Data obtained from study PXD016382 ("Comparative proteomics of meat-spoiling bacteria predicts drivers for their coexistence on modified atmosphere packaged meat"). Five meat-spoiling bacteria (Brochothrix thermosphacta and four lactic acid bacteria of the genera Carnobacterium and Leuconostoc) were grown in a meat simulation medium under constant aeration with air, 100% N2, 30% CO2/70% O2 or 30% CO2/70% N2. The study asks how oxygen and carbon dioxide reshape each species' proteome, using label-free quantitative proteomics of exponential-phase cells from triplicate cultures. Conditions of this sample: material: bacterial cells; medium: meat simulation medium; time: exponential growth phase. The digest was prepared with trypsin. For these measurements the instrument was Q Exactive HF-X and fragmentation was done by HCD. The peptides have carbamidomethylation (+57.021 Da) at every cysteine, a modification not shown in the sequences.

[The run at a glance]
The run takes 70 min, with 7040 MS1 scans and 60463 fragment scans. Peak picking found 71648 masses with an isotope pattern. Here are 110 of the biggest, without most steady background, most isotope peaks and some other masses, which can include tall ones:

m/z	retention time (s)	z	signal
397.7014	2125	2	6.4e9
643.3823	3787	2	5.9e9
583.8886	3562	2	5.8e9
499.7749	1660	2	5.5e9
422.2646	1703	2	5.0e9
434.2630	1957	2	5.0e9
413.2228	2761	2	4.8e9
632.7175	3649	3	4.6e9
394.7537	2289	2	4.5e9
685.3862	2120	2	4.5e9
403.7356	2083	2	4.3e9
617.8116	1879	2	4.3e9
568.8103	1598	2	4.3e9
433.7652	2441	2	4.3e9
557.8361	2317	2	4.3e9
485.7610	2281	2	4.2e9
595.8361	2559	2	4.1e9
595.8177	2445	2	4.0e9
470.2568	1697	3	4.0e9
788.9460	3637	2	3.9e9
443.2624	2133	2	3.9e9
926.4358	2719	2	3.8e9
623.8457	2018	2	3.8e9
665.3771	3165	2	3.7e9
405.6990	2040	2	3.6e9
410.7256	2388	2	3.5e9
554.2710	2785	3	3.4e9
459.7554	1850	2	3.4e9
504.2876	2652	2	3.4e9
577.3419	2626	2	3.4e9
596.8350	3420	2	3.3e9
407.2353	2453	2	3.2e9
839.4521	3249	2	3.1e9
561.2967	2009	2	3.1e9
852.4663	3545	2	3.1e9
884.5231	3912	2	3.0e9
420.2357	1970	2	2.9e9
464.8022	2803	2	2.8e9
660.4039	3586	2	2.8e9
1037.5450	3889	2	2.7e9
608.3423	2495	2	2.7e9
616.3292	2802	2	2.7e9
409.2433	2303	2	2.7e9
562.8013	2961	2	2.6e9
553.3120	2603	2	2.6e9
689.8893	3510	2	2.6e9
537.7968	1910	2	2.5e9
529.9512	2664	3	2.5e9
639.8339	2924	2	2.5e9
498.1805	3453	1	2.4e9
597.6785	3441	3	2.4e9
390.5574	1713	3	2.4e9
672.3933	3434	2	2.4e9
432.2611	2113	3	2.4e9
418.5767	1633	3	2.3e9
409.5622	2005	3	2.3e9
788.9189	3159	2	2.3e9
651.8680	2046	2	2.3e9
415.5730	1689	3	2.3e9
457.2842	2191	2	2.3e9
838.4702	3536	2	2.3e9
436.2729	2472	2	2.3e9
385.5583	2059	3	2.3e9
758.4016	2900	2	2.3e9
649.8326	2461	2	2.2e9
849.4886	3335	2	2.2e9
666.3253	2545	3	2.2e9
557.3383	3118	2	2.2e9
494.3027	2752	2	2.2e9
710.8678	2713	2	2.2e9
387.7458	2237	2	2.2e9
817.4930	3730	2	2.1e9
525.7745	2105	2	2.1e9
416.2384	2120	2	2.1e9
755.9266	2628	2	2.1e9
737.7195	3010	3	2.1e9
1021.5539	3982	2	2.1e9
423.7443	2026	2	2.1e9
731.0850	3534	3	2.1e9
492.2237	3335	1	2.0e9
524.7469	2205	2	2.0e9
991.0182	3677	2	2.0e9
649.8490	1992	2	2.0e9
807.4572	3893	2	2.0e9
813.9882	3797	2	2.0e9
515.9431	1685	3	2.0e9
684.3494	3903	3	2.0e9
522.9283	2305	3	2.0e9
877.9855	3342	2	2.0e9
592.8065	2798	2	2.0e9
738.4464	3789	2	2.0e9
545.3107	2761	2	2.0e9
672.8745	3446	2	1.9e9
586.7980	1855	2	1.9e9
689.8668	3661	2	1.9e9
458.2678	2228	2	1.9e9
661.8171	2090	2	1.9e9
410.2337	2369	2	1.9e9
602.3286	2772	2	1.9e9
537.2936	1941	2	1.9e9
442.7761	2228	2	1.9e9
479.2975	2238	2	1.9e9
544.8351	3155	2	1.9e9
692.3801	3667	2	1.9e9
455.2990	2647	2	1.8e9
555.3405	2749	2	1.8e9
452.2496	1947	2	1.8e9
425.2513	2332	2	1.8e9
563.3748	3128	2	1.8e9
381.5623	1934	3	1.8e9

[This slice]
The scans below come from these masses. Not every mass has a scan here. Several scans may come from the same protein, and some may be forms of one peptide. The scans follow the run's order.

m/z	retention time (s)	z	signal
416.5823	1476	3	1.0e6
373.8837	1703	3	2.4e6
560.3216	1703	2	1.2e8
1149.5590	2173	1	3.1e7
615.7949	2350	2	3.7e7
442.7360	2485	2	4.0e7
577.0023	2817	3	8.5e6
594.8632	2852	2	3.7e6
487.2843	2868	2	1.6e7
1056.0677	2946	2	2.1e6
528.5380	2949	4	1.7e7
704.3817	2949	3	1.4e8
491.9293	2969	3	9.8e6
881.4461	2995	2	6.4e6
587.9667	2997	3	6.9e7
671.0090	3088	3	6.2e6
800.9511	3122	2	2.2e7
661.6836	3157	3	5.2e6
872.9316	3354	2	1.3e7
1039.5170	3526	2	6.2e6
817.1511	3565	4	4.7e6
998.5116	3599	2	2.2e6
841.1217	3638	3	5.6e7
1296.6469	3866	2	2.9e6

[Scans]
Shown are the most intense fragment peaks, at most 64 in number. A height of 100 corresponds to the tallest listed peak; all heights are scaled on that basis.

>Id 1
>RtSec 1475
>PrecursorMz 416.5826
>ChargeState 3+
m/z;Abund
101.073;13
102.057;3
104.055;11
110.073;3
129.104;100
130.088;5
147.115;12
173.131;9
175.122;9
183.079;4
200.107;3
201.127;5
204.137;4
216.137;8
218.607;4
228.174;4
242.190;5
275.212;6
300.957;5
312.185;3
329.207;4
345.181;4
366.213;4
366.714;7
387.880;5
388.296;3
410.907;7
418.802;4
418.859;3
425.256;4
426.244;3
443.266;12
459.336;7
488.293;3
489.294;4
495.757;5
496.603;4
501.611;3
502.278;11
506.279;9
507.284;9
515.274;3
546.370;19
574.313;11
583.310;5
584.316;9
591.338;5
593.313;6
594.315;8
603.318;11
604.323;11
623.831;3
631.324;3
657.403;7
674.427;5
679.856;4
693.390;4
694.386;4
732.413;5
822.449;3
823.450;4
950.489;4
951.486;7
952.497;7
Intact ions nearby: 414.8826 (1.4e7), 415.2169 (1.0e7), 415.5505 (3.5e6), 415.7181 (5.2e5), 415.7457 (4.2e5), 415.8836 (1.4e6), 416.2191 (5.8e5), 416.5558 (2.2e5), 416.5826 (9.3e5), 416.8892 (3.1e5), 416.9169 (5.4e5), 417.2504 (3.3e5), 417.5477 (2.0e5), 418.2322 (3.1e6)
Putative peptide: KVQSMQSALKK - 99%
Source protein: Component of the preprotein translocase (yajC, A0A291BVQ8)
Annotation: 101.073 -> imm(Q), 104.055 -> imm(M), 129.104 -> y(1)-H2O, 130.088 -> y(1)-NH3, 147.115 -> y(1), 228.174 -> b(2), 275.212 -> y(2), 329.207 -> y(6)-NH3 2+, 388.296 -> y(3), 410.907 -> p-NH3 3+, 425.256 -> b(4)-H2O, 426.244 -> b(4)-NH3, 443.266 -> b(4), 459.336 -> y(4), 502.278 -> y(9)-NH3 2+, 546.370 -> y(5), 574.313 -> b(5), 657.403 -> y(6)-NH3, 674.427 -> y(6)

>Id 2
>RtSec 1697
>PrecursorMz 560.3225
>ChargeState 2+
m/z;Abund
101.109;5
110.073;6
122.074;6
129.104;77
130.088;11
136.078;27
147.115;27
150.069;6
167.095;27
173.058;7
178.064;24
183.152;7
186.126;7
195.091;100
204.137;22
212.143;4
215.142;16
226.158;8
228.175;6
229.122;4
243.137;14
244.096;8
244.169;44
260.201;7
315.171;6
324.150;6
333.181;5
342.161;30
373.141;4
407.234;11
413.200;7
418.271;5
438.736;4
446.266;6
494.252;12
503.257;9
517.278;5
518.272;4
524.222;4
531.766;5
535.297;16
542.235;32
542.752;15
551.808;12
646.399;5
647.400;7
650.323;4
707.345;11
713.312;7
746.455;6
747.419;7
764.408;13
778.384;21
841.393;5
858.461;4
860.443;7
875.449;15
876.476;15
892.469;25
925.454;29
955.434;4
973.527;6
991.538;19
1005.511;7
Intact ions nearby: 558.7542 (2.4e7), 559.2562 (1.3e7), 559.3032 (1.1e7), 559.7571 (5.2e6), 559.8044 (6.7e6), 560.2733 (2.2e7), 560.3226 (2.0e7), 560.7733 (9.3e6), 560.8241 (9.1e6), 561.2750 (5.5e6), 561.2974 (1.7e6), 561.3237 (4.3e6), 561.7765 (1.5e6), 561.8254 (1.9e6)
Compared with scan 1, the neutral mass is about 128.10 Da lighter. The peaks in common include that scan's b(2) and y(1). Moved by the same mass: that scan's y(3) to 260.201 (y(2) here), y(5) to 418.271 (y(4) here).
Putative peptide: KVQSMQSALK - 99%
Source protein: Component of the preprotein translocase (yajC, A0A291BVQ8)
Annotation: 101.109 -> a(1), 129.104 -> y(1)-H2O, 130.088 -> y(1)-NH3, 147.115 -> y(1), 228.175 -> b(2), 260.201 -> y(2), 418.271 -> y(4), 551.808 -> p-NH3 2+, 764.408 -> y(7), 860.443 -> b(8), 875.449 -> y(8)-NH3, 892.469 -> y(8), 973.527 -> b(9), 991.538 -> y(9)

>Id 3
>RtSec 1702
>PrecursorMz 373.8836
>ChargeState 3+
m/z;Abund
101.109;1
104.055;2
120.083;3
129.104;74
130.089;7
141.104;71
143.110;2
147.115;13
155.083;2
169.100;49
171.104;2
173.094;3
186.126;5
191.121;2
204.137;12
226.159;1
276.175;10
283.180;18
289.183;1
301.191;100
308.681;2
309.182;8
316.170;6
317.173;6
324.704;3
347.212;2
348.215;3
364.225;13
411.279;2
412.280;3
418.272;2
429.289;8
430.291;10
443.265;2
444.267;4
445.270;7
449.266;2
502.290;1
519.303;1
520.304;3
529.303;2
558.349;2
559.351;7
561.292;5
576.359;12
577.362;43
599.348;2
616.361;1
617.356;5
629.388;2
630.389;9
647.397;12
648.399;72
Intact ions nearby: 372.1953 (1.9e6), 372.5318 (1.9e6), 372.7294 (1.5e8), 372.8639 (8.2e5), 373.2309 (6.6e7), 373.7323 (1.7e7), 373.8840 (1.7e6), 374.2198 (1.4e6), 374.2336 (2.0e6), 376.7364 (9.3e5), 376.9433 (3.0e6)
Compared with scan 1, the neutral mass is about 128.10 Da lighter. The peaks in common include scan 1's b(4) and y(1). Shifted by that mass: scan 1's y(5) to 418.272 (y(4) here).
Putative peptide: KVQSMQSALK - 90%
Source protein: Component of the preprotein translocase (yajC, A0A291BVQ8)
Annotation: 104.055 -> imm(M), 147.115 -> y(1), 418.272 -> y(4), 443.265 -> b(4), 529.303 -> y(5)-NH3

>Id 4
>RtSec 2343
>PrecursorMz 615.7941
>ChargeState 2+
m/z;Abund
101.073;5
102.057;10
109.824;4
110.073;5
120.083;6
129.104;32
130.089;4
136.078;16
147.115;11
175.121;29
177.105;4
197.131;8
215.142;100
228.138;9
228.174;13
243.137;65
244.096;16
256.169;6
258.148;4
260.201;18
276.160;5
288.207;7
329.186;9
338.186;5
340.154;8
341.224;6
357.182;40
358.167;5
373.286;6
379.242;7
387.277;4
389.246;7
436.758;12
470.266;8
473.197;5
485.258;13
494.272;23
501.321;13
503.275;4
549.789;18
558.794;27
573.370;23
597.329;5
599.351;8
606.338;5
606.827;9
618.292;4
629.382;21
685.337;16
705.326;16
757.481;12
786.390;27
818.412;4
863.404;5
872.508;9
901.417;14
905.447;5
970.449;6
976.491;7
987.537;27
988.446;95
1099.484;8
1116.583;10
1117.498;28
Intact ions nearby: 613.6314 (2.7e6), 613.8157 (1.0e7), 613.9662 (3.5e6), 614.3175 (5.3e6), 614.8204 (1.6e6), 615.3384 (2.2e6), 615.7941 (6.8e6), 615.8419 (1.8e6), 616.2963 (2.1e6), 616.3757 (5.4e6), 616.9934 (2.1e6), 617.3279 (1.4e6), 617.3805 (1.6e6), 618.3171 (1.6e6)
Putative peptide: IESDTAEFYR - 99%
Source protein: Putative transcriptional regulator, Fnr family (BTBSAS_40016, A0A2X0QEI4)
Annotation: 102.057 -> imm(E), 120.083 -> imm(F), 136.078 -> imm(Y), 175.121 -> y(1), 215.142 -> a(2), 243.137 -> b(2), 338.186 -> y(2), 485.258 -> y(3), 685.337 -> y(5), 786.390 -> y(6), 901.417 -> y(7), 970.449 -> y(8)-H2O, 988.446 -> y(8), 1099.484 -> y(9)-H2O, 1117.498 -> y(9)

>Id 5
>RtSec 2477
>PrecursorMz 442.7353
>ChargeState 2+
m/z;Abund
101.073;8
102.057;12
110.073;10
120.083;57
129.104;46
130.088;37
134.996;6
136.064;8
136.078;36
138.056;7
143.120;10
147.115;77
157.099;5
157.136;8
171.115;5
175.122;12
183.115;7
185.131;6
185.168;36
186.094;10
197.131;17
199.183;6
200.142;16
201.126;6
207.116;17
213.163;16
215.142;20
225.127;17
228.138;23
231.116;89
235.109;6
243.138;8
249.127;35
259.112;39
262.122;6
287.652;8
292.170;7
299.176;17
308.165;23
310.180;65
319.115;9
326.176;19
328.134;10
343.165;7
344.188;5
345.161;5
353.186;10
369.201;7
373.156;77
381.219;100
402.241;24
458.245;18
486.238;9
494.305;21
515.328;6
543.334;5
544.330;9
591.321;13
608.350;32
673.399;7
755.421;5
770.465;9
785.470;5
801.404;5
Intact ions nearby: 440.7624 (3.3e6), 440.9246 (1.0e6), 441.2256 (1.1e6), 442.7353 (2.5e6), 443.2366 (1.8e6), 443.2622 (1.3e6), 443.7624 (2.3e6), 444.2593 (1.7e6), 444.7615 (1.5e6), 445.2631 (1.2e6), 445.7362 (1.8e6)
Putative peptide: EFNIAYK - 99%
Source protein: Putative transcriptional regulator, Fnr family (BTBSAS_40016, A0A2X0QEI4)
Annotation: 102.057 -> a(1), 120.083 -> imm(F), 129.104 -> y(1)-H2O, 130.088 -> y(1)-NH3, 136.078 -> imm(Y), 147.115 -> y(1), 157.136 -> int(IA-CO), 185.131 -> int(IA), 200.142 -> int(NI-CO), 207.116 -> int(AY-CO), 228.138 -> int(NI), 235.109 -> int(AY), 249.127 -> a(2), 259.112 -> b(2)-H2O, 262.122 -> int(FN), 292.170 -> y(2)-H2O, 299.176 -> int(NIA), 310.180 -> y(2), 373.156 -> b(3)-H2O, 381.219 -> y(3), 486.238 -> b(4)-H2O, 494.305 -> y(4), 591.321 -> y(5)-NH3, 608.350 -> y(5), 755.421 -> y(6)

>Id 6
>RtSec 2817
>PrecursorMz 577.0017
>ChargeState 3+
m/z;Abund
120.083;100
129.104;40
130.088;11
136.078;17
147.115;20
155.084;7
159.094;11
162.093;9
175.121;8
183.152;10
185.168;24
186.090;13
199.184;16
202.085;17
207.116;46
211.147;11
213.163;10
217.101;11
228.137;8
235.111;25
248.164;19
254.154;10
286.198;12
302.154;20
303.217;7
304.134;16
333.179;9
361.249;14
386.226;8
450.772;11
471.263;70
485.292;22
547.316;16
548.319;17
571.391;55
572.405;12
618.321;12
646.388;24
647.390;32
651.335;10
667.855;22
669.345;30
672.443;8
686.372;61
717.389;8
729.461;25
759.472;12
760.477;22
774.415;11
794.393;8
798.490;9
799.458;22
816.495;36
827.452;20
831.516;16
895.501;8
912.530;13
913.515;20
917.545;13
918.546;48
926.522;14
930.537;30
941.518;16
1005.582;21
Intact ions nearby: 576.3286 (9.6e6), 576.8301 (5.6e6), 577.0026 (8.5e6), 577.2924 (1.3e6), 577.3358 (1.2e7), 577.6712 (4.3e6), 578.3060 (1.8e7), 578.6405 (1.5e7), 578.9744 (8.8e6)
Putative peptide: KWAVSNINSGTPLLTK - 99%
Source protein: Class I SAM-dependent rRNA methyltransferase (rlmI, A0A1D2K448)
Annotation: 129.104 -> y(1)-H2O, 130.088 -> y(1)-NH3, 147.115 -> y(1), 159.094 -> imm(W), 248.164 -> y(2), 286.198 -> y(5) 2+, 361.249 -> y(3), 386.226 -> b(3), 485.292 -> b(4), 571.391 -> y(5), 669.345 -> b(6)-NH3, 672.443 -> y(6), 686.372 -> b(6), 729.461 -> y(7), 798.490 -> y(8)-H2O, 799.458 -> b(7), 816.495 -> y(8), 912.530 -> y(9)-H2O, 913.515 -> y(9)-NH3, 930.537 -> y(9)
Likely also present: FSSAIVTLGEK (2+, m/z 576.33): 235.111 -> b(2), 333.179 -> y(3), 547.316 -> y(5), 646.388 -> y(6), 759.472 -> y(7), 917.545 -> y(9)

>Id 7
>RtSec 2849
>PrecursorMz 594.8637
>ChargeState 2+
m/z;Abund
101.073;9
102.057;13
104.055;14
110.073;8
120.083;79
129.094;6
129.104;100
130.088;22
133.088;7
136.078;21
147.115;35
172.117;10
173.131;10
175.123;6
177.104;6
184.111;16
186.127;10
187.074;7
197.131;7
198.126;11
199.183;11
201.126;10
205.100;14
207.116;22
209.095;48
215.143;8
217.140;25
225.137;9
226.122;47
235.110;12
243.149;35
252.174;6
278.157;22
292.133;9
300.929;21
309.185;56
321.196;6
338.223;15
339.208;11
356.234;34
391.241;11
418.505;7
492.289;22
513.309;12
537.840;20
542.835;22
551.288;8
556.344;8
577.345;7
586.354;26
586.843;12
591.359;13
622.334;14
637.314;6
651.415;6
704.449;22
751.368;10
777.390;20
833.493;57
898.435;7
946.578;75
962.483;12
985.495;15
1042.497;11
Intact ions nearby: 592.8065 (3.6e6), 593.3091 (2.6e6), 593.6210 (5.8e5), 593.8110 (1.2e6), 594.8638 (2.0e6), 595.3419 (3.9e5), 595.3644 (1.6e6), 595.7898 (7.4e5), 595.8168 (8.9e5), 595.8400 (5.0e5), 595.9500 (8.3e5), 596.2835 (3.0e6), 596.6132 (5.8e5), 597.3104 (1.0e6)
Putative peptide: NKLEIVTLMK - 99%
Source protein: Putative transcriptional regulator, Fnr family (BTBSAS_40016, A0A2X0QEI4)
Annotation: 102.057 -> imm(E), 104.055 -> imm(M), 129.104 -> y(1)-H2O, 130.088 -> y(1)-NH3, 147.115 -> y(1), 225.137 -> b(2)-H2O, 226.122 -> b(2)-NH3, 243.149 -> b(2), 278.157 -> y(2), 338.223 -> b(3)-H2O, 339.208 -> b(3)-NH3, 356.234 -> b(3), 391.241 -> y(3), 492.289 -> y(4), 537.840 -> y(9) 2+, 586.354 -> p-NH3 2+, 591.359 -> y(5), 704.449 -> y(6), 833.493 -> y(7), 946.578 -> y(8)

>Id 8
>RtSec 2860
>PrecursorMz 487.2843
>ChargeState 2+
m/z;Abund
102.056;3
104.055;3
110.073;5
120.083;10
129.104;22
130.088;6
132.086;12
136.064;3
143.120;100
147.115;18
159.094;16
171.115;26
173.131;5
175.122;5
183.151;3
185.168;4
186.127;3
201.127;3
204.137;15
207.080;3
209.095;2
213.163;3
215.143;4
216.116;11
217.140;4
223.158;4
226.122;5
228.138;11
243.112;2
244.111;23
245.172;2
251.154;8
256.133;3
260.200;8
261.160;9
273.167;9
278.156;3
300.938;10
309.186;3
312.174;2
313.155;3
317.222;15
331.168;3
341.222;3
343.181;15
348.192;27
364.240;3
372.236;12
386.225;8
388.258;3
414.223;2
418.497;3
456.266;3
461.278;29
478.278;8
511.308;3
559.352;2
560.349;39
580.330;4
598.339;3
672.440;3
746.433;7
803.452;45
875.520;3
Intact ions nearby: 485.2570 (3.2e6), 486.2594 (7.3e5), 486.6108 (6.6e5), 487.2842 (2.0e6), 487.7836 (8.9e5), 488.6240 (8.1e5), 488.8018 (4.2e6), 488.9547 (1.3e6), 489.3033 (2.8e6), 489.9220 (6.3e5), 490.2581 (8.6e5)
Putative peptide: GIGWVISNK - 99%
Source protein: Class I SAM-dependent rRNA methyltransferase (rlmI, A0A1D2K448)
Annotation: 129.104 -> y(1)-H2O, 130.088 -> y(1)-NH3, 143.120 -> a(2), 147.115 -> y(1), 159.094 -> imm(W), 171.115 -> b(2), 173.131 -> int(IS-CO), 185.168 -> int(VI-CO), 201.127 -> int(IS), 213.163 -> int(VI), 216.116 -> int(GW-CO), 228.138 -> b(3), 244.111 -> int(GW), 261.160 -> y(2), 331.168 -> y(3)-NH3, 343.181 -> int(GWV), 348.192 -> y(3), 386.225 -> a(4), 414.223 -> b(4), 456.266 -> int(IGWV), 461.278 -> y(4), 478.278 -> p-H2O 2+, 560.349 -> y(5), 746.433 -> y(6), 803.452 -> y(7)

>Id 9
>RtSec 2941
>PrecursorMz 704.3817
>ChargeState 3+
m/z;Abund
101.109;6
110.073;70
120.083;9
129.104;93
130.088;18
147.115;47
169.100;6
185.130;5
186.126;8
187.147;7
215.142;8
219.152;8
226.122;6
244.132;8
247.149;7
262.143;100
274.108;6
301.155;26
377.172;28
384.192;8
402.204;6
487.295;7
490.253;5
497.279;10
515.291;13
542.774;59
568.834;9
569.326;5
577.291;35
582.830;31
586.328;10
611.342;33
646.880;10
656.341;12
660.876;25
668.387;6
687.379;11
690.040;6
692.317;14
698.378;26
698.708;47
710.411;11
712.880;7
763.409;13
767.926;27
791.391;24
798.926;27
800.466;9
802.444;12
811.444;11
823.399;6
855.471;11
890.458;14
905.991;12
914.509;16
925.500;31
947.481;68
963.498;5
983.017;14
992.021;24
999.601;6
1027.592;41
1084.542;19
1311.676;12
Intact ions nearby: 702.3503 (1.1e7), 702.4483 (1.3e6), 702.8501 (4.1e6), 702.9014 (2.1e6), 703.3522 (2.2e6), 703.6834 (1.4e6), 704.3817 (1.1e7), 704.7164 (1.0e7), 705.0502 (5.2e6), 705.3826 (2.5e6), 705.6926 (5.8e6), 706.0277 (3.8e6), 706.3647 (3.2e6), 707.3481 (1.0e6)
Putative peptide: KGDTIATIGGLHGVVDSIDDK - 99%
Source protein: Component of the preprotein translocase (yajC, A0A291BVQ8)
Annotation: 101.109 -> a(1), 110.073 -> imm(H), 129.104 -> y(1)-H2O, 130.088 -> y(1)-NH3, 147.115 -> y(1), 169.100 -> b(2)-NH3, 185.130 -> int(IA), 186.126 -> b(2), 187.147 -> int(TI-CO), 215.142 -> int(TI), 244.132 -> y(2)-H2O, 262.143 -> y(2), 274.108 -> int(GDT), 301.155 -> b(3), 377.172 -> y(3), 384.192 -> b(4)-H2O, 402.204 -> b(4), 487.295 -> a(5), 490.253 -> y(4), 497.279 -> b(5)-H2O, 515.291 -> b(5), 542.774 -> y(10) 2+, 577.291 -> y(5), 582.830 -> b(12) 2+, 586.328 -> b(6), 611.342 -> b(13) 2+, 656.341 -> y(13) 2+, 660.876 -> b(14) 2+, 687.379 -> b(7), 692.317 -> y(6), 698.378 -> p-H2O 3+, 698.708 -> p-NH3 3+, 710.411 -> b(15) 2+, 712.880 -> y(14) 2+, 763.409 -> y(15) 2+, 767.926 -> b(16) 2+, 791.391 -> y(7), 798.926 -> y(16) 2+, 800.466 -> b(8), 802.444 -> b(17)-H2O 2+, 811.444 -> b(17) 2+, 855.471 -> y(17) 2+, 890.458 -> y(8), 905.991 -> y(18) 2+, 914.509 -> b(10), 925.500 -> b(19) 2+, 947.481 -> y(9), 983.017 -> b(20) 2+, 992.021 -> y(20) 2+, 999.601 -> a(11), 1027.592 -> b(11), 1084.542 -> y(10), 1311.676 -> y(13)

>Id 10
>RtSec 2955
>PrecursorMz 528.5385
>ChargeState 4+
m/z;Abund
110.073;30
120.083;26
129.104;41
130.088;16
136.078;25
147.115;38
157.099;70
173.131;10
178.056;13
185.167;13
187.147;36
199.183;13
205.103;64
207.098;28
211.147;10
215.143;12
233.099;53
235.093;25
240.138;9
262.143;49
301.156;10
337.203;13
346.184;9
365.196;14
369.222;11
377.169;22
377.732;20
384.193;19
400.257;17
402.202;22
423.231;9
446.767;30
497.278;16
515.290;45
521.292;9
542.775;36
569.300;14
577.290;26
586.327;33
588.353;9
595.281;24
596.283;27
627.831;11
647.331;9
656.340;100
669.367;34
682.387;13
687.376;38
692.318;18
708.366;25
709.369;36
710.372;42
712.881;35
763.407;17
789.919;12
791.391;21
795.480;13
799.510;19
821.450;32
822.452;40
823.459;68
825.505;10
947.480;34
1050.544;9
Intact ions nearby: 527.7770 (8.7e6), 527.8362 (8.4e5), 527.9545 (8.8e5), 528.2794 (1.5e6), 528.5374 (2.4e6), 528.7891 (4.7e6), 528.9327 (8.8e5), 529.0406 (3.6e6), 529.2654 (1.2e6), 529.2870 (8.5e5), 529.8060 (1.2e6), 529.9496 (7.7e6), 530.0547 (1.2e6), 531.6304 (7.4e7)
The same neutral mass as scan 9, at another charge and at about the same time. Shared peaks include scan 9's y(5), y(6), y(7), y(9), y(10) 2+, y(13) 2+, y(14) 2+ and y(15) 2+.
Putative peptide: KGDTIATIGGLHGVVDSIDDK - 99%
Source protein: Component of the preprotein translocase (yajC, A0A291BVQ8)
Annotation: 110.073 -> imm(H), 129.104 -> y(1)-H2O, 130.088 -> y(1)-NH3, 147.115 -> y(1), 157.099 -> int(GV), 187.147 -> int(TI-CO), 215.143 -> int(TI), 262.143 -> y(2), 301.156 -> b(3), 365.196 -> int(GGLH), 377.169 -> y(3), 384.193 -> b(4)-H2O, 402.202 -> b(4), 497.278 -> b(5)-H2O, 515.290 -> b(5), 542.775 -> y(10) 2+, 569.300 -> b(6)-NH3, 577.290 -> y(5), 586.327 -> b(6), 627.831 -> y(12) 2+, 647.331 -> y(13)-H2O 2+, 656.340 -> y(13) 2+, 669.367 -> b(7)-H2O, 687.376 -> b(7), 692.318 -> y(6), 712.881 -> y(14) 2+, 763.407 -> y(15) 2+, 789.919 -> y(16)-H2O 2+, 791.391 -> y(7), 947.480 -> y(9)
Likely also present: TMIIGDFEK (2+, m/z 527.27): 233.099 -> b(2), 346.184 -> b(3), 423.231 -> y(3), 595.281 -> y(5), 708.366 -> y(6), 821.450 -> y(7)

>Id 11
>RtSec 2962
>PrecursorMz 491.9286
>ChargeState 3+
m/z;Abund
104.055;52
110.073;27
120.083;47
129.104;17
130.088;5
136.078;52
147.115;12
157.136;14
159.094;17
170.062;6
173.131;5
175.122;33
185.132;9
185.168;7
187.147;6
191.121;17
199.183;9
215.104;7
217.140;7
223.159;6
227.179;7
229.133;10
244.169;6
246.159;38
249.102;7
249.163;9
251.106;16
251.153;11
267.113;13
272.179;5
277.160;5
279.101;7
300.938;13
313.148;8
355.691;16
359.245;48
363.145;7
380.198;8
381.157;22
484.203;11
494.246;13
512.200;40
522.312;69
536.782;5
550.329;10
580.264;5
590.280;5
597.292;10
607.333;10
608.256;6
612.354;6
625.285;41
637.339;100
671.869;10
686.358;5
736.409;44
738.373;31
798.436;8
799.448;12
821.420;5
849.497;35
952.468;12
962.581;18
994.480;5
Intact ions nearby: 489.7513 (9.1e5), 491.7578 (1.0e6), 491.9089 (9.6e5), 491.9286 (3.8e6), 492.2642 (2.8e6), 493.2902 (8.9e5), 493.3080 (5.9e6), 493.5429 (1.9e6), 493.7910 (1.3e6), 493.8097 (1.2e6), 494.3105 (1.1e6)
Putative peptide: MNEHILVDYIAR - 99%
Source protein: Putative transcriptional regulator, Fnr family (BTBSAS_40016, A0A2X0QEI4)
Annotation: 104.055 -> imm(M), 110.073 -> imm(H), 136.078 -> imm(Y), 157.136 -> int(IA-CO), 175.122 -> y(1), 185.132 -> int(IA), 199.183 -> int(IL-CO), 215.104 -> int(VD), 223.159 -> int(HI-CO), 227.179 -> int(IL), 229.133 -> y(2)-NH3, 246.159 -> y(2), 249.102 -> int(EH-H2O), 249.163 -> int(YI-CO), 251.106 -> int(DY-CO), 251.153 -> int(HI), 267.113 -> int(EH), 277.160 -> int(YI), 279.101 -> int(DY), 313.148 -> b(5) 2+, 359.245 -> y(3), 363.145 -> int(NEH-H2O), 380.198 -> int(EHI), 381.157 -> int(NEH), 484.203 -> a(4), 494.246 -> int(NEHI), 512.200 -> b(4), 522.312 -> y(4), 550.329 -> y(9) 2+, 597.292 -> a(5), 608.256 -> b(5)-NH3, 625.285 -> b(5), 637.339 -> y(5), 671.869 -> y(11) 2+, 736.409 -> y(6), 738.373 -> b(6), 849.497 -> y(7), 952.468 -> b(8), 962.581 -> y(8)

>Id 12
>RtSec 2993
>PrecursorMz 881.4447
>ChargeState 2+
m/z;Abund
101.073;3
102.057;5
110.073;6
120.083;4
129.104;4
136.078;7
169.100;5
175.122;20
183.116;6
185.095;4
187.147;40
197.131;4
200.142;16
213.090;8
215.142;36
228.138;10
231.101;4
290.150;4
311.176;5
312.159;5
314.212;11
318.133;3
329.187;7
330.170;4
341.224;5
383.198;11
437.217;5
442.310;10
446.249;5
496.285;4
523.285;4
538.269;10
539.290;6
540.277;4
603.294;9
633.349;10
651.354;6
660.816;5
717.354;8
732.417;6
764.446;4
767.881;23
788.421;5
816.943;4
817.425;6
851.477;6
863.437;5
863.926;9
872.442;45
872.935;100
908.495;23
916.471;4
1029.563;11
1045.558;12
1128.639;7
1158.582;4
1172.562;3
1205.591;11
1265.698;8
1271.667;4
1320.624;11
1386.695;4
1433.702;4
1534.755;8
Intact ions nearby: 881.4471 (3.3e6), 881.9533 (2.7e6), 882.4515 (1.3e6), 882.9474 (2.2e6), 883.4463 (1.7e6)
Putative peptide: QVTLDCHGSLLTFDR - 99%
Source protein: Component of the preprotein translocase (yajC, A0A291BVQ8)
Annotation: 101.073 -> a(1), 110.073 -> imm(H), 120.083 -> imm(F), 175.122 -> y(1), 187.147 -> int(TL-CO), 197.131 -> int(TL-H2O), 200.142 -> a(2), 215.142 -> int(TL), 228.138 -> b(2), 290.150 -> y(2), 311.176 -> b(3)-H2O, 312.159 -> b(3)-NH3, 314.212 -> int(VTL), 329.187 -> b(3), 330.170 -> int(TLD), 437.217 -> y(3), 523.285 -> y(9) 2+, 538.269 -> y(4), 539.290 -> b(5)-H2O, 540.277 -> b(5)-NH3, 603.294 -> y(10) 2+, 633.349 -> y(5)-H2O, 651.354 -> y(5), 660.816 -> y(11) 2+, 717.354 -> y(12) 2+, 764.446 -> y(6), 767.881 -> y(13) 2+, 817.425 -> y(14) 2+, 851.477 -> y(7), 872.442 -> p-H2O 2+, 872.935 -> p-NH3 2+, 908.495 -> y(8), 1045.558 -> y(9), 1205.591 -> y(10), 1320.624 -> y(11), 1433.702 -> y(12), 1534.755 -> y(13)

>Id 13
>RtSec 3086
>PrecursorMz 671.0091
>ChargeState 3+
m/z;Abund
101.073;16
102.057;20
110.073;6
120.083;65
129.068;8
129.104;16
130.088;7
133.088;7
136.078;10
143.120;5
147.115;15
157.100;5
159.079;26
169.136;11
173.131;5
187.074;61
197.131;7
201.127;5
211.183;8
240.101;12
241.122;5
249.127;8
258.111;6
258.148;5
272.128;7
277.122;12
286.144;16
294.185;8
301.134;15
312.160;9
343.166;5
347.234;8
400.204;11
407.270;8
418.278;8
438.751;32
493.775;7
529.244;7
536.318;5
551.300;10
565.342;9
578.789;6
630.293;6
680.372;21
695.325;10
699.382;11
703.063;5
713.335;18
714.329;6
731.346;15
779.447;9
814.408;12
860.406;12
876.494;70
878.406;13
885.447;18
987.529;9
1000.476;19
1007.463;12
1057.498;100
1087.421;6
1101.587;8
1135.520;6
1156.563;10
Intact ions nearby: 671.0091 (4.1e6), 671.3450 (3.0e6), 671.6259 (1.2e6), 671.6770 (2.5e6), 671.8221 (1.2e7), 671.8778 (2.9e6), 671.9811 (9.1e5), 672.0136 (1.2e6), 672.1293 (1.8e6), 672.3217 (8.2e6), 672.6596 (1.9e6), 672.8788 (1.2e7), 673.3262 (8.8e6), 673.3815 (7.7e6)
Putative peptide: YHVETTFEQPVDFASIK - 99%
Source protein: Class I SAM-dependent rRNA methyltransferase (rlmI, A0A1D2K448)
Annotation: 101.073 -> imm(Q), 102.057 -> imm(E), 110.073 -> imm(H), 120.083 -> imm(F), 129.104 -> y(1)-H2O, 130.088 -> y(1)-NH3, 136.078 -> imm(Y), 147.115 -> y(1), 159.079 -> int(AS), 169.136 -> int(PV-CO), 197.131 -> int(PV), 201.127 -> y(4)-NH3 2+, 240.101 -> int(EQ-H2O), 249.127 -> int(TF), 258.111 -> int(EQ), 277.122 -> int(FE), 301.134 -> b(2), 312.160 -> int(PVD), 347.234 -> y(3), 400.204 -> b(3), 438.751 -> y(8) 2+, 493.775 -> y(9)-H2O 2+, 529.244 -> b(4), 565.342 -> y(5), 630.293 -> b(5), 680.372 -> y(6), 713.335 -> b(6)-H2O, 731.346 -> b(6), 779.447 -> y(7), 860.406 -> b(7)-H2O, 876.494 -> y(8), 987.529 -> y(9)-NH3, 1007.463 -> b(8), 1135.520 -> b(9)
Likely also present: DAVGDADYELFK (2+, m/z 671.82): 187.074 -> b(2), 286.144 -> b(3), 294.185 -> y(2), 343.166 -> b(4), 407.270 -> y(3), 536.318 -> y(4), 699.382 -> y(5), 814.408 -> y(6), 885.447 -> y(7), 1000.476 -> y(8), 1057.498 -> y(9), 1156.563 -> y(10)

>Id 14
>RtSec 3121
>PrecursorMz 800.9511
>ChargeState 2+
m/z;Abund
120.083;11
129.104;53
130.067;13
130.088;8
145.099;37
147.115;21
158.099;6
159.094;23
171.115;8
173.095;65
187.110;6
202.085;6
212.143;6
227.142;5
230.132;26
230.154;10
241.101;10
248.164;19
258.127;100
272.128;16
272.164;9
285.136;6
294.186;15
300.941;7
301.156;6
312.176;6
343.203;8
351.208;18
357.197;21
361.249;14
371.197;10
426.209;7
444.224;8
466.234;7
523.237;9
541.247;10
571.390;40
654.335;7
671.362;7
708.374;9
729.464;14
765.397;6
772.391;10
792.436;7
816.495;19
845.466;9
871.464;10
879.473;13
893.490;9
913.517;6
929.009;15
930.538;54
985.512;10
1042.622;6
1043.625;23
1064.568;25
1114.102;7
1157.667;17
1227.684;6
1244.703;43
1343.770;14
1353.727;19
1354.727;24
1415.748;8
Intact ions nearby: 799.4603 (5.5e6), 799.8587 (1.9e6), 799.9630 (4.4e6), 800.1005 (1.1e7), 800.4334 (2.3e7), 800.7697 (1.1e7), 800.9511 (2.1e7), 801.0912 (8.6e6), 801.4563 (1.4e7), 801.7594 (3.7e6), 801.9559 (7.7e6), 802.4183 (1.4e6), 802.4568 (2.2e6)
Against scan 6, this peptide measures about 128.10 Da lighter. Shared peaks include that scan's y(1), y(2), y(3), y(5), y(7), y(8) and y(9). Moved by the same mass: scan 6's b(3) to 258.127 (b(2) here), b(4) to 357.197 (b(3) here), b(7) to 671.362 (b(6) here).
Putative peptide: WAVSNINSGTPLLTK - 99%
Source protein: Class I SAM-dependent rRNA methyltransferase (rlmI, A0A1D2K448)
Annotation: 129.104 -> y(1)-H2O, 130.088 -> y(1)-NH3, 147.115 -> y(1), 159.094 -> imm(W), 171.115 -> int(AV), 187.110 -> int(VS), 202.085 -> int(SN), 230.132 -> a(2), 230.154 -> y(2)-H2O, 248.164 -> y(2), 258.127 -> b(2), 301.156 -> int(VSN), 357.197 -> b(3), 361.249 -> y(3), 541.247 -> b(5)-NH3, 571.390 -> y(5), 654.335 -> b(6)-NH3, 671.362 -> b(6), 729.464 -> y(7), 792.436 -> p-NH3 2+, 816.495 -> y(8), 913.517 -> y(9)-NH3, 930.538 -> y(9), 1043.625 -> y(10), 1157.667 -> y(11), 1227.684 -> y(12)-NH3, 1244.703 -> y(12), 1343.770 -> y(13), 1353.727 -> b(13), 1354.727 -> b(13) M+1
Likely also present: KTEEGNLVNPTDEKFSGFIFK (3+, m/z 800.75): 294.186 -> y(2), 772.391 -> b(7), 845.466 -> y(7), 871.464 -> b(8), 985.512 -> b(9), 1415.748 -> y(12)

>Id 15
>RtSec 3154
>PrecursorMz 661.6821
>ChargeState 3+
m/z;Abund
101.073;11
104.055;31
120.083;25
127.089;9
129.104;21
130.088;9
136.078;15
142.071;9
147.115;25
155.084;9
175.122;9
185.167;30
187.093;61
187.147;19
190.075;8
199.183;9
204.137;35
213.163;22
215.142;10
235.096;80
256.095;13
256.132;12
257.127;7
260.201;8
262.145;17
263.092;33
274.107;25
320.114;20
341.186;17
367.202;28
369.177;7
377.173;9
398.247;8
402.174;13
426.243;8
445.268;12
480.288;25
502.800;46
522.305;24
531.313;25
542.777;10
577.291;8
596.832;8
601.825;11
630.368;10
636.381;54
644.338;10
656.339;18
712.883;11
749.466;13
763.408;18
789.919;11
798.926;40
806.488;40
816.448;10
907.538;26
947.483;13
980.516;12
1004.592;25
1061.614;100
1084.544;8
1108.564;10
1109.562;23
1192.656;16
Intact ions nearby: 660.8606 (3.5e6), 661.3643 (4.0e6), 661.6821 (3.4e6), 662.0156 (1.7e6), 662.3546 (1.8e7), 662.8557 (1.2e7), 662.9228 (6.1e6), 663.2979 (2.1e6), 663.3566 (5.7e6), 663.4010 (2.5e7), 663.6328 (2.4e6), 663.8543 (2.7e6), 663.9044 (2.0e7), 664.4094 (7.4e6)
Relative to scan 9, the neutral mass is about 128.10 Da lighter. Recurring here: that scan's y(5), y(9), y(10), y(10) 2+, y(13) 2+, y(14) 2+, y(15) 2+ and y(16) 2+. Moved by the same mass, divided by the ion's charge: that scan's b(4) to 274.107 (b(3) here), b(14) 2+ to 596.832 (b(13) 2+ here).
Putative peptide: GDTIATIGGLHGVVDSIDDK - 99%
Source protein: Component of the preprotein translocase (yajC, A0A291BVQ8)
Annotation: 129.104 -> y(1)-H2O, 130.088 -> y(1)-NH3, 147.115 -> y(1), 256.095 -> b(3)-H2O, 262.145 -> y(2), 274.107 -> b(3), 377.173 -> y(3), 542.777 -> y(10) 2+, 577.291 -> y(5), 596.832 -> b(13) 2+, 656.339 -> y(13) 2+, 712.883 -> y(14) 2+, 763.408 -> y(15) 2+, 789.919 -> y(16)-H2O 2+, 798.926 -> y(16) 2+, 947.483 -> y(9), 1084.544 -> y(10), 1192.656 -> b(13)
Likely also present: MMGPTGIGVLYGK (2+, m/z 662.36): 204.137 -> y(2), 263.092 -> b(2), 320.114 -> b(3), 367.202 -> y(3), 480.288 -> y(4), 636.381 -> y(6), 749.466 -> y(7), 806.488 -> y(8), 907.538 -> y(9), 1004.592 -> y(10), 1061.614 -> y(11)

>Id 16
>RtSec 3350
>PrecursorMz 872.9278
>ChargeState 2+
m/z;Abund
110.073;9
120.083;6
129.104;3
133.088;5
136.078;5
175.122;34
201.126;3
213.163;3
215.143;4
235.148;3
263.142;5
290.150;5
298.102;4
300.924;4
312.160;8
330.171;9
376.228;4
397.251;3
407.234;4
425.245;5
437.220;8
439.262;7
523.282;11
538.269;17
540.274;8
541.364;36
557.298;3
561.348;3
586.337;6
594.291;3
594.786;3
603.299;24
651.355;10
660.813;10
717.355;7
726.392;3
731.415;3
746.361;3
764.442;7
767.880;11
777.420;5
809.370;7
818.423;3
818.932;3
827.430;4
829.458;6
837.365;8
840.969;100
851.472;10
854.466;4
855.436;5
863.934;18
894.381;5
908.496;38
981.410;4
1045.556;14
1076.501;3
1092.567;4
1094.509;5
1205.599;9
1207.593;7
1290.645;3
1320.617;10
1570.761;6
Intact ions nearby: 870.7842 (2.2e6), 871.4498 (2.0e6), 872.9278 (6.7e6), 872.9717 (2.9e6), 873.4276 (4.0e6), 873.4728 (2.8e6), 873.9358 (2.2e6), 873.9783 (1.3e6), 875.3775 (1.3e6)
Relative to scan 12, this peptide measures about 17.03 Da lighter. Shared peaks include that scan's y(9), y(9) 2+, y(10), y(10) 2+, y(11), y(11) 2+, y(12) 2+ and y(13) 2+. Shifted by that mass: scan 12's b(3) to 312.160.
Putative peptide: [Gln->pyro-Glu]-QVTLDCHGSLLTFDR - 90%
Source protein: Component of the preprotein translocase (yajC, A0A291BVQ8)
Annotation: 110.073 -> imm(H), 120.083 -> imm(F), 175.122 -> y(1), 201.126 -> int(VT), 215.143 -> int(TL), 290.150 -> y(2), 298.102 -> int(CH), 312.160 -> b(3), 330.171 -> int(TLD), 397.251 -> a(4), 407.234 -> b(4)-H2O, 425.245 -> b(4), 437.220 -> y(3), 523.282 -> y(9) 2+, 538.269 -> y(4), 540.274 -> b(5), 594.291 -> y(10)-H2O 2+, 594.786 -> y(10)-NH3 2+, 603.299 -> y(10) 2+, 651.355 -> y(5), 660.813 -> y(11) 2+, 717.355 -> y(12) 2+, 764.442 -> y(6), 767.880 -> y(13) 2+, 809.370 -> a(7), 837.365 -> b(7), 851.472 -> y(7), 863.934 -> p-H2O 2+, 894.381 -> b(8), 908.496 -> y(8), 1045.556 -> y(9), 1076.501 -> b(10)-H2O, 1094.509 -> b(10), 1205.599 -> y(10), 1207.593 -> b(11), 1320.617 -> y(11)

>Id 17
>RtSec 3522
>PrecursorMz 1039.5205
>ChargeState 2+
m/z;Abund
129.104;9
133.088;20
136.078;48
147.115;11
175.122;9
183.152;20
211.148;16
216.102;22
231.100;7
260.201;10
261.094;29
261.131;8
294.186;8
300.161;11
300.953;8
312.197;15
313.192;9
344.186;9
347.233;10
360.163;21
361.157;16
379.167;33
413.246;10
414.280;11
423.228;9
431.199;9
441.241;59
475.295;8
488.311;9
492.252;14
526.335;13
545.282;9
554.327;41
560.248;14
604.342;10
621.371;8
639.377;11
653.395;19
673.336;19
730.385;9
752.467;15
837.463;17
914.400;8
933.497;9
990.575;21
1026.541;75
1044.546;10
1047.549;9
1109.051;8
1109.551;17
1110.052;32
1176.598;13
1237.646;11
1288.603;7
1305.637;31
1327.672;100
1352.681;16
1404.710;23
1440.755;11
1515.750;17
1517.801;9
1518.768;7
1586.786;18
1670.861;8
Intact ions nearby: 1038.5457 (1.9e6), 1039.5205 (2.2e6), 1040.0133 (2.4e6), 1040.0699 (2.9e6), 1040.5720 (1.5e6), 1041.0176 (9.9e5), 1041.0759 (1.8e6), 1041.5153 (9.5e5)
Putative peptide: NTYLAYDGDDISYVDILK - 99%
Source protein: Putative transcriptional regulator, Fnr family (BTBSAS_40016, A0A2X0QEI4)
Annotation: 129.104 -> y(1)-H2O, 136.078 -> imm(Y), 147.115 -> y(1), 216.102 -> b(2), 260.201 -> y(2), 361.157 -> b(3)-H2O, 379.167 -> b(3), 488.311 -> y(4), 492.252 -> b(4), 545.282 -> b(5)-H2O, 1237.646 -> y(11), 1352.681 -> y(12), 1515.750 -> y(13), 1586.786 -> y(14)
Likely also present: MEVAELVEENSELEQSLK (2+, m/z 1039.02): 261.094 -> b(2), 347.233 -> y(3), 360.163 -> b(3), 431.199 -> b(4), 475.295 -> y(4), 560.248 -> b(5), 604.342 -> y(5), 673.336 -> b(6), 933.497 -> y(8), 1047.549 -> y(9), 1176.598 -> y(10), 1305.637 -> y(11), 1404.710 -> y(12), 1517.801 -> y(13)

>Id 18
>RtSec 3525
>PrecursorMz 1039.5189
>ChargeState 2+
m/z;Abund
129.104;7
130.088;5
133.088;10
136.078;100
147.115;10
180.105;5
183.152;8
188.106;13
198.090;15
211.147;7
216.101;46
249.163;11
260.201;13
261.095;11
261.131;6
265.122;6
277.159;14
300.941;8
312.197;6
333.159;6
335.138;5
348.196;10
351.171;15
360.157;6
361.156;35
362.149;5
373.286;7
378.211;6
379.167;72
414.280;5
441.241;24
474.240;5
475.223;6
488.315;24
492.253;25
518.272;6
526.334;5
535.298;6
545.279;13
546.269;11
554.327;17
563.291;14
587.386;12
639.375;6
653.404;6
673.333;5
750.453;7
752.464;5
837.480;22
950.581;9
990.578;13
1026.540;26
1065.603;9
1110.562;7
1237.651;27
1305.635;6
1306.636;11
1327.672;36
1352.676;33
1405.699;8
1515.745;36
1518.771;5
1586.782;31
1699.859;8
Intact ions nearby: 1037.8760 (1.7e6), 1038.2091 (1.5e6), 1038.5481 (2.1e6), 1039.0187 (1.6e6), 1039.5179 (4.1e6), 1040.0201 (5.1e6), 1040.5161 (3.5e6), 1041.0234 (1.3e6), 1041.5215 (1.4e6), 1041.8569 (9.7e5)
Same precursor as scan 17 and at about the same time. Recurring here: that scan's b(4), y(1), y(2), y(4), y(11), y(12), y(13) and y(14).
Putative peptide: NTYLAYDGDDISYVDILK - 99%
Source protein: Putative transcriptional regulator, Fnr family (BTBSAS_40016, A0A2X0QEI4)
Annotation: 129.104 -> y(1)-H2O, 130.088 -> y(1)-NH3, 136.078 -> imm(Y), 147.115 -> y(1), 188.106 -> a(2), 198.090 -> b(2)-H2O, 216.101 -> b(2), 249.163 -> int(YL-CO), 260.201 -> y(2), 265.122 -> int(TY), 277.159 -> int(YL), 348.196 -> int(YLA), 351.171 -> a(3), 361.156 -> b(3)-H2O, 373.286 -> y(3), 378.211 -> int(TYL), 379.167 -> b(3), 474.240 -> b(4)-H2O, 475.223 -> b(4)-NH3, 488.315 -> y(4), 492.253 -> b(4), 535.298 -> a(5), 545.279 -> b(5)-H2O, 546.269 -> b(5)-NH3, 563.291 -> b(5), 587.386 -> y(5), 750.453 -> y(6), 837.480 -> y(7), 1065.603 -> y(9), 1237.651 -> y(11), 1352.676 -> y(12), 1515.745 -> y(13), 1586.782 -> y(14), 1699.859 -> y(15)

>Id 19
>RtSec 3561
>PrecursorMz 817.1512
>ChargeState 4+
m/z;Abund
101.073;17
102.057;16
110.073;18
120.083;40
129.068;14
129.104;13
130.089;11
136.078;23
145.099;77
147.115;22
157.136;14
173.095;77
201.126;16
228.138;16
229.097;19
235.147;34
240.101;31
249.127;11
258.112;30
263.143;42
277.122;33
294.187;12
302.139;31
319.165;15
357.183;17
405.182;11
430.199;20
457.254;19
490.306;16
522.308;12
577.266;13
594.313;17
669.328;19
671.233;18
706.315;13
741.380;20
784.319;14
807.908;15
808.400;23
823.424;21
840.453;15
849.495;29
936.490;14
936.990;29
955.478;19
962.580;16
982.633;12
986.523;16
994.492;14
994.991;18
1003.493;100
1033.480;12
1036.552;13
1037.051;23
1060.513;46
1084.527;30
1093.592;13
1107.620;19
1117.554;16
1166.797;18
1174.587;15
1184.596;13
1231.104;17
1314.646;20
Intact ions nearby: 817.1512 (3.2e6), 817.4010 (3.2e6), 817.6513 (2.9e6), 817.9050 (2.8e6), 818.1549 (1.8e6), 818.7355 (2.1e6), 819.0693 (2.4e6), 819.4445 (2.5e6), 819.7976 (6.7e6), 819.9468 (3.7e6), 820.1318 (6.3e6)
Putative peptide: TAEQFEVNNLNPQDHTIMVEDVFHYFK - 99%
Source protein: Class I SAM-dependent rRNA methyltransferase (rlmI, A0A1D2K448)
Annotation: 101.073 -> imm(Q), 102.057 -> imm(E), 110.073 -> imm(H), 120.083 -> imm(F), 129.104 -> y(1)-H2O, 130.089 -> y(1)-NH3, 136.078 -> imm(Y), 145.099 -> a(2), 147.115 -> y(1), 173.095 -> b(2), 228.138 -> int(NL), 229.097 -> int(NN), 240.101 -> int(EQ-H2O), 249.127 -> int(FE-CO), 258.112 -> int(EQ), 277.122 -> int(FE), 294.187 -> y(2), 302.139 -> b(3), 319.165 -> y(7) 3+, 405.182 -> int(EQF), 430.199 -> b(4), 457.254 -> y(3), 577.266 -> b(5), 594.313 -> y(4), 669.328 -> y(16) 3+, 706.315 -> b(6), 741.380 -> y(5), 823.424 -> y(6)-NH3, 840.453 -> y(6), 955.478 -> y(7), 994.492 -> y(16)-H2O 2+, 994.991 -> y(16)-H2O 2+ M+1, 1003.493 -> y(16) 2+, 1033.480 -> b(18)-NH3 2+, 1060.513 -> y(17) 2+, 1084.527 -> y(8), 1231.104 -> y(20) 2+, 1314.646 -> y(10)

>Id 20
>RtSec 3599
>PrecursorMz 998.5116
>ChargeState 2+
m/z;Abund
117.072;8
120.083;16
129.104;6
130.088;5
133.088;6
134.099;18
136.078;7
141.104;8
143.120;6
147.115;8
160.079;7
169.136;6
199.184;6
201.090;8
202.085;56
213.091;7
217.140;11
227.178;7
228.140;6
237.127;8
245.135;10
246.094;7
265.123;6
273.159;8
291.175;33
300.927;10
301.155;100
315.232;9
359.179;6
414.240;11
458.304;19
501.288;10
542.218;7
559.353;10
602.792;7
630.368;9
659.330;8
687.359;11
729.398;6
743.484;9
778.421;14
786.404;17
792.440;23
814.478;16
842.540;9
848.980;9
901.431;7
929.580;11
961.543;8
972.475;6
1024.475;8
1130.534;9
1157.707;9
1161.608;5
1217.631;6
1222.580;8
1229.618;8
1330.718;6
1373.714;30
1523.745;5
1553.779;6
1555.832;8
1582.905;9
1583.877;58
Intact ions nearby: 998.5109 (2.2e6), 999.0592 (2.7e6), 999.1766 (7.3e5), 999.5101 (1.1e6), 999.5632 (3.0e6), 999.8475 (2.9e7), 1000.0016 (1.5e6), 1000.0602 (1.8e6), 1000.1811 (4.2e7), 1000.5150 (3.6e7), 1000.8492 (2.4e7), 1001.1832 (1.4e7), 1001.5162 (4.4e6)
Putative peptide: unidentified

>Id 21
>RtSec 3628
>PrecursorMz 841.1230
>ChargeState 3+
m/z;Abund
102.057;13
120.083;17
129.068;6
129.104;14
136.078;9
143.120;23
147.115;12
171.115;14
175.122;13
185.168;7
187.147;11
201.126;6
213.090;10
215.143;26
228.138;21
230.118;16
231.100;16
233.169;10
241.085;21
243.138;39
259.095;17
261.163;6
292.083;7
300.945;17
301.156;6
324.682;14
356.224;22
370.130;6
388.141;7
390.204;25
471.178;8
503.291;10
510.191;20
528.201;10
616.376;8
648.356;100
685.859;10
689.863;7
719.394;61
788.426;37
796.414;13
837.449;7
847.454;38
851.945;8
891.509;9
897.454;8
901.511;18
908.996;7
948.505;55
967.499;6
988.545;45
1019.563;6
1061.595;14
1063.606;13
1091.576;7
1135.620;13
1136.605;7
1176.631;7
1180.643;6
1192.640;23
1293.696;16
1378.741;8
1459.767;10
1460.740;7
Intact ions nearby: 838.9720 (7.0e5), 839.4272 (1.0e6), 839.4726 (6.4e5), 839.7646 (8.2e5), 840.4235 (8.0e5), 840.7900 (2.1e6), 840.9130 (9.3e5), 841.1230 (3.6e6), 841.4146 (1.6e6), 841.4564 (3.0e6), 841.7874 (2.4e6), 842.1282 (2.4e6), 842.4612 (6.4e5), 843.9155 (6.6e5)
Putative peptide: LEIVTLMKDEESAITQAPYNVR picked at isotope +1 - 90%
Source protein: Putative transcriptional regulator, Fnr family (BTBSAS_40016, A0A2X0QEI4)
Annotation: 102.057 -> imm(E), 136.078 -> imm(Y), 175.122 -> y(1), 215.143 -> a(2), 243.138 -> b(2), 301.156 -> int(TQA), 324.682 -> y(5) 2+, 356.224 -> b(3), 648.356 -> y(5), 685.859 -> b(12)-H2O 2+, 719.394 -> y(6), 837.449 -> b(15) 2+, 847.454 -> y(7), 948.505 -> y(8), 1061.595 -> y(9), 1459.767 -> b(13)

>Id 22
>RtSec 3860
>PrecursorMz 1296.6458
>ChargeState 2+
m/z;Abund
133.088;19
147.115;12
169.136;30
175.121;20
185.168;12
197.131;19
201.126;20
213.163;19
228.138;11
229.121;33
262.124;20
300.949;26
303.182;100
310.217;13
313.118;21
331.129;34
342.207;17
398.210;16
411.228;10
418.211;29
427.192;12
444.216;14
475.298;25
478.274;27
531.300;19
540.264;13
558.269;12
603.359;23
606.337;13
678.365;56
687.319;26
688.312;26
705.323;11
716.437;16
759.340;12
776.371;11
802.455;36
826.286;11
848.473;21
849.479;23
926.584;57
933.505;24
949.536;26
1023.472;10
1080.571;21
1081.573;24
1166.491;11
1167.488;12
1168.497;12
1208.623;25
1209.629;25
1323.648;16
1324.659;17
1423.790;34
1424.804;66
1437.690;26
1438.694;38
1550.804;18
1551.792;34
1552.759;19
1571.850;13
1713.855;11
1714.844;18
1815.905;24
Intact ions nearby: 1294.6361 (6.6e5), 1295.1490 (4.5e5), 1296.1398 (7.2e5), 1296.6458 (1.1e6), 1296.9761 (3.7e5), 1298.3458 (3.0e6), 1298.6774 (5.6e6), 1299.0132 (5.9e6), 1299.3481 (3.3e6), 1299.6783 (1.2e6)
Putative peptide: ESNINFATYLNDGAMTGIFLDQR picked at isotope +2 - 75% / ESNINFATYLN[Deamidated]DGAMTGIFLDQR picked at isotope +1 - 20%
A deamidated peptide is hard to tell from a heavier isotope of the unmodified one.
Source protein: Class I SAM-dependent rRNA methyltransferase (rlmI, A0A1D2K448)
Annotation (best match): 175.121 -> y(1), 303.182 -> y(2), 313.118 -> b(3)-H2O, 331.129 -> b(3), 418.211 -> y(3), 427.192 -> b(4)-NH3, 444.216 -> b(4), 531.300 -> y(4), 558.269 -> b(5), 678.365 -> y(5), 687.319 -> b(6)-H2O, 688.312 -> b(6)-NH3, 705.323 -> b(6), 759.340 -> b(7)-NH3, 776.371 -> b(7), 848.473 -> y(7), 849.479 -> y(7) M+1, 949.536 -> y(8), 1023.472 -> b(9)-NH3, 1080.571 -> y(9), 1081.573 -> y(9) M+1, 1208.623 -> y(11), 1209.629 -> y(11) M+1, 1323.648 -> y(12), 1324.659 -> y(12) M+1, 1437.690 -> y(13), 1438.694 -> y(13) M+1, 1550.804 -> y(14), 1713.855 -> y(15)

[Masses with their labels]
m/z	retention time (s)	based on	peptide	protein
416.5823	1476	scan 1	KVQSMQSALKK	yajC
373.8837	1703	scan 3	KVQSMQSALK	yajC
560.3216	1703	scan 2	KVQSMQSALK	yajC
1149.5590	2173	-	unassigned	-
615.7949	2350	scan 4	IESDTAEFYR	Putative transcriptional regulator, Fnr family (A0A2X0QEI4)
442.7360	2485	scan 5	EFNIAYK	Putative transcriptional regulator, Fnr family (A0A2X0QEI4)
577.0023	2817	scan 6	KWAVSNINSGTPLLTK	rlmI
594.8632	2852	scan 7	NKLEIVTLMK	Putative transcriptional regulator, Fnr family (A0A2X0QEI4)
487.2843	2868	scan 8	GIGWVISNK	rlmI
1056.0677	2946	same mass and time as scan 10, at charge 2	KGDTIATIGGLHGVVDSIDDK	yajC
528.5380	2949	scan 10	KGDTIATIGGLHGVVDSIDDK	yajC
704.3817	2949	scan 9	KGDTIATIGGLHGVVDSIDDK	yajC
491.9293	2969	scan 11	MNEHILVDYIAR	Putative transcriptional regulator, Fnr family (A0A2X0QEI4)
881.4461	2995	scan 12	QVTLDCHGSLLTFDR	yajC
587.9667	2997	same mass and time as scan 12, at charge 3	QVTLDCHGSLLTFDR	yajC
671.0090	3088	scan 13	YHVETTFEQPVDFASIK	rlmI
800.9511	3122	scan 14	WAVSNINSGTPLLTK	rlmI
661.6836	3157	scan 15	GDTIATIGGLHGVVDSIDDK	yajC
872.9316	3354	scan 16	[Gln->pyro-Glu]-QVTLDCHGSLLTFDR	yajC
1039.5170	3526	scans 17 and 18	NTYLAYDGDDISYVDILK	Putative transcriptional regulator, Fnr family (A0A2X0QEI4)
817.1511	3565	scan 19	TAEQFEVNNLNPQDHTIMVEDVFHYFK	rlmI
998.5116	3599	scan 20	unassigned	-
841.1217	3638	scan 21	LEIVTLMKDEESAITQAPYNVR picked at isotope +1	Putative transcriptional regulator, Fnr family (A0A2X0QEI4)
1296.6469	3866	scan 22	ESNINFATYLNDGAMTGIFLDQR picked at isotope +2 (uncertain)	rlmI

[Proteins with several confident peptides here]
- Scans 1, 2, 3, 9, 10, 12, 15 and 16: 5 peptides of Component of the preprotein translocase (yajC, A0A291BVQ8). These scans cover residues 28-73 of its 96 residues.
- Scans 4, 5, 7, 11, 17, 18 and 21: 6 peptides of Putative transcriptional regulator, Fnr family (BTBSAS_40016, A0A2X0QEI4). These scans cover residues 2-13, 24-41 and 56-96 of its 219 residues.
- Scans 6, 8, 13, 14, 19 and 22: 6 peptides of Class I SAM-dependent rRNA methyltransferase (rlmI, A0A1D2K448). These scans cover residues 6-21, 57-65, 181-203, 254-280 and 359-375 of its 392 residues.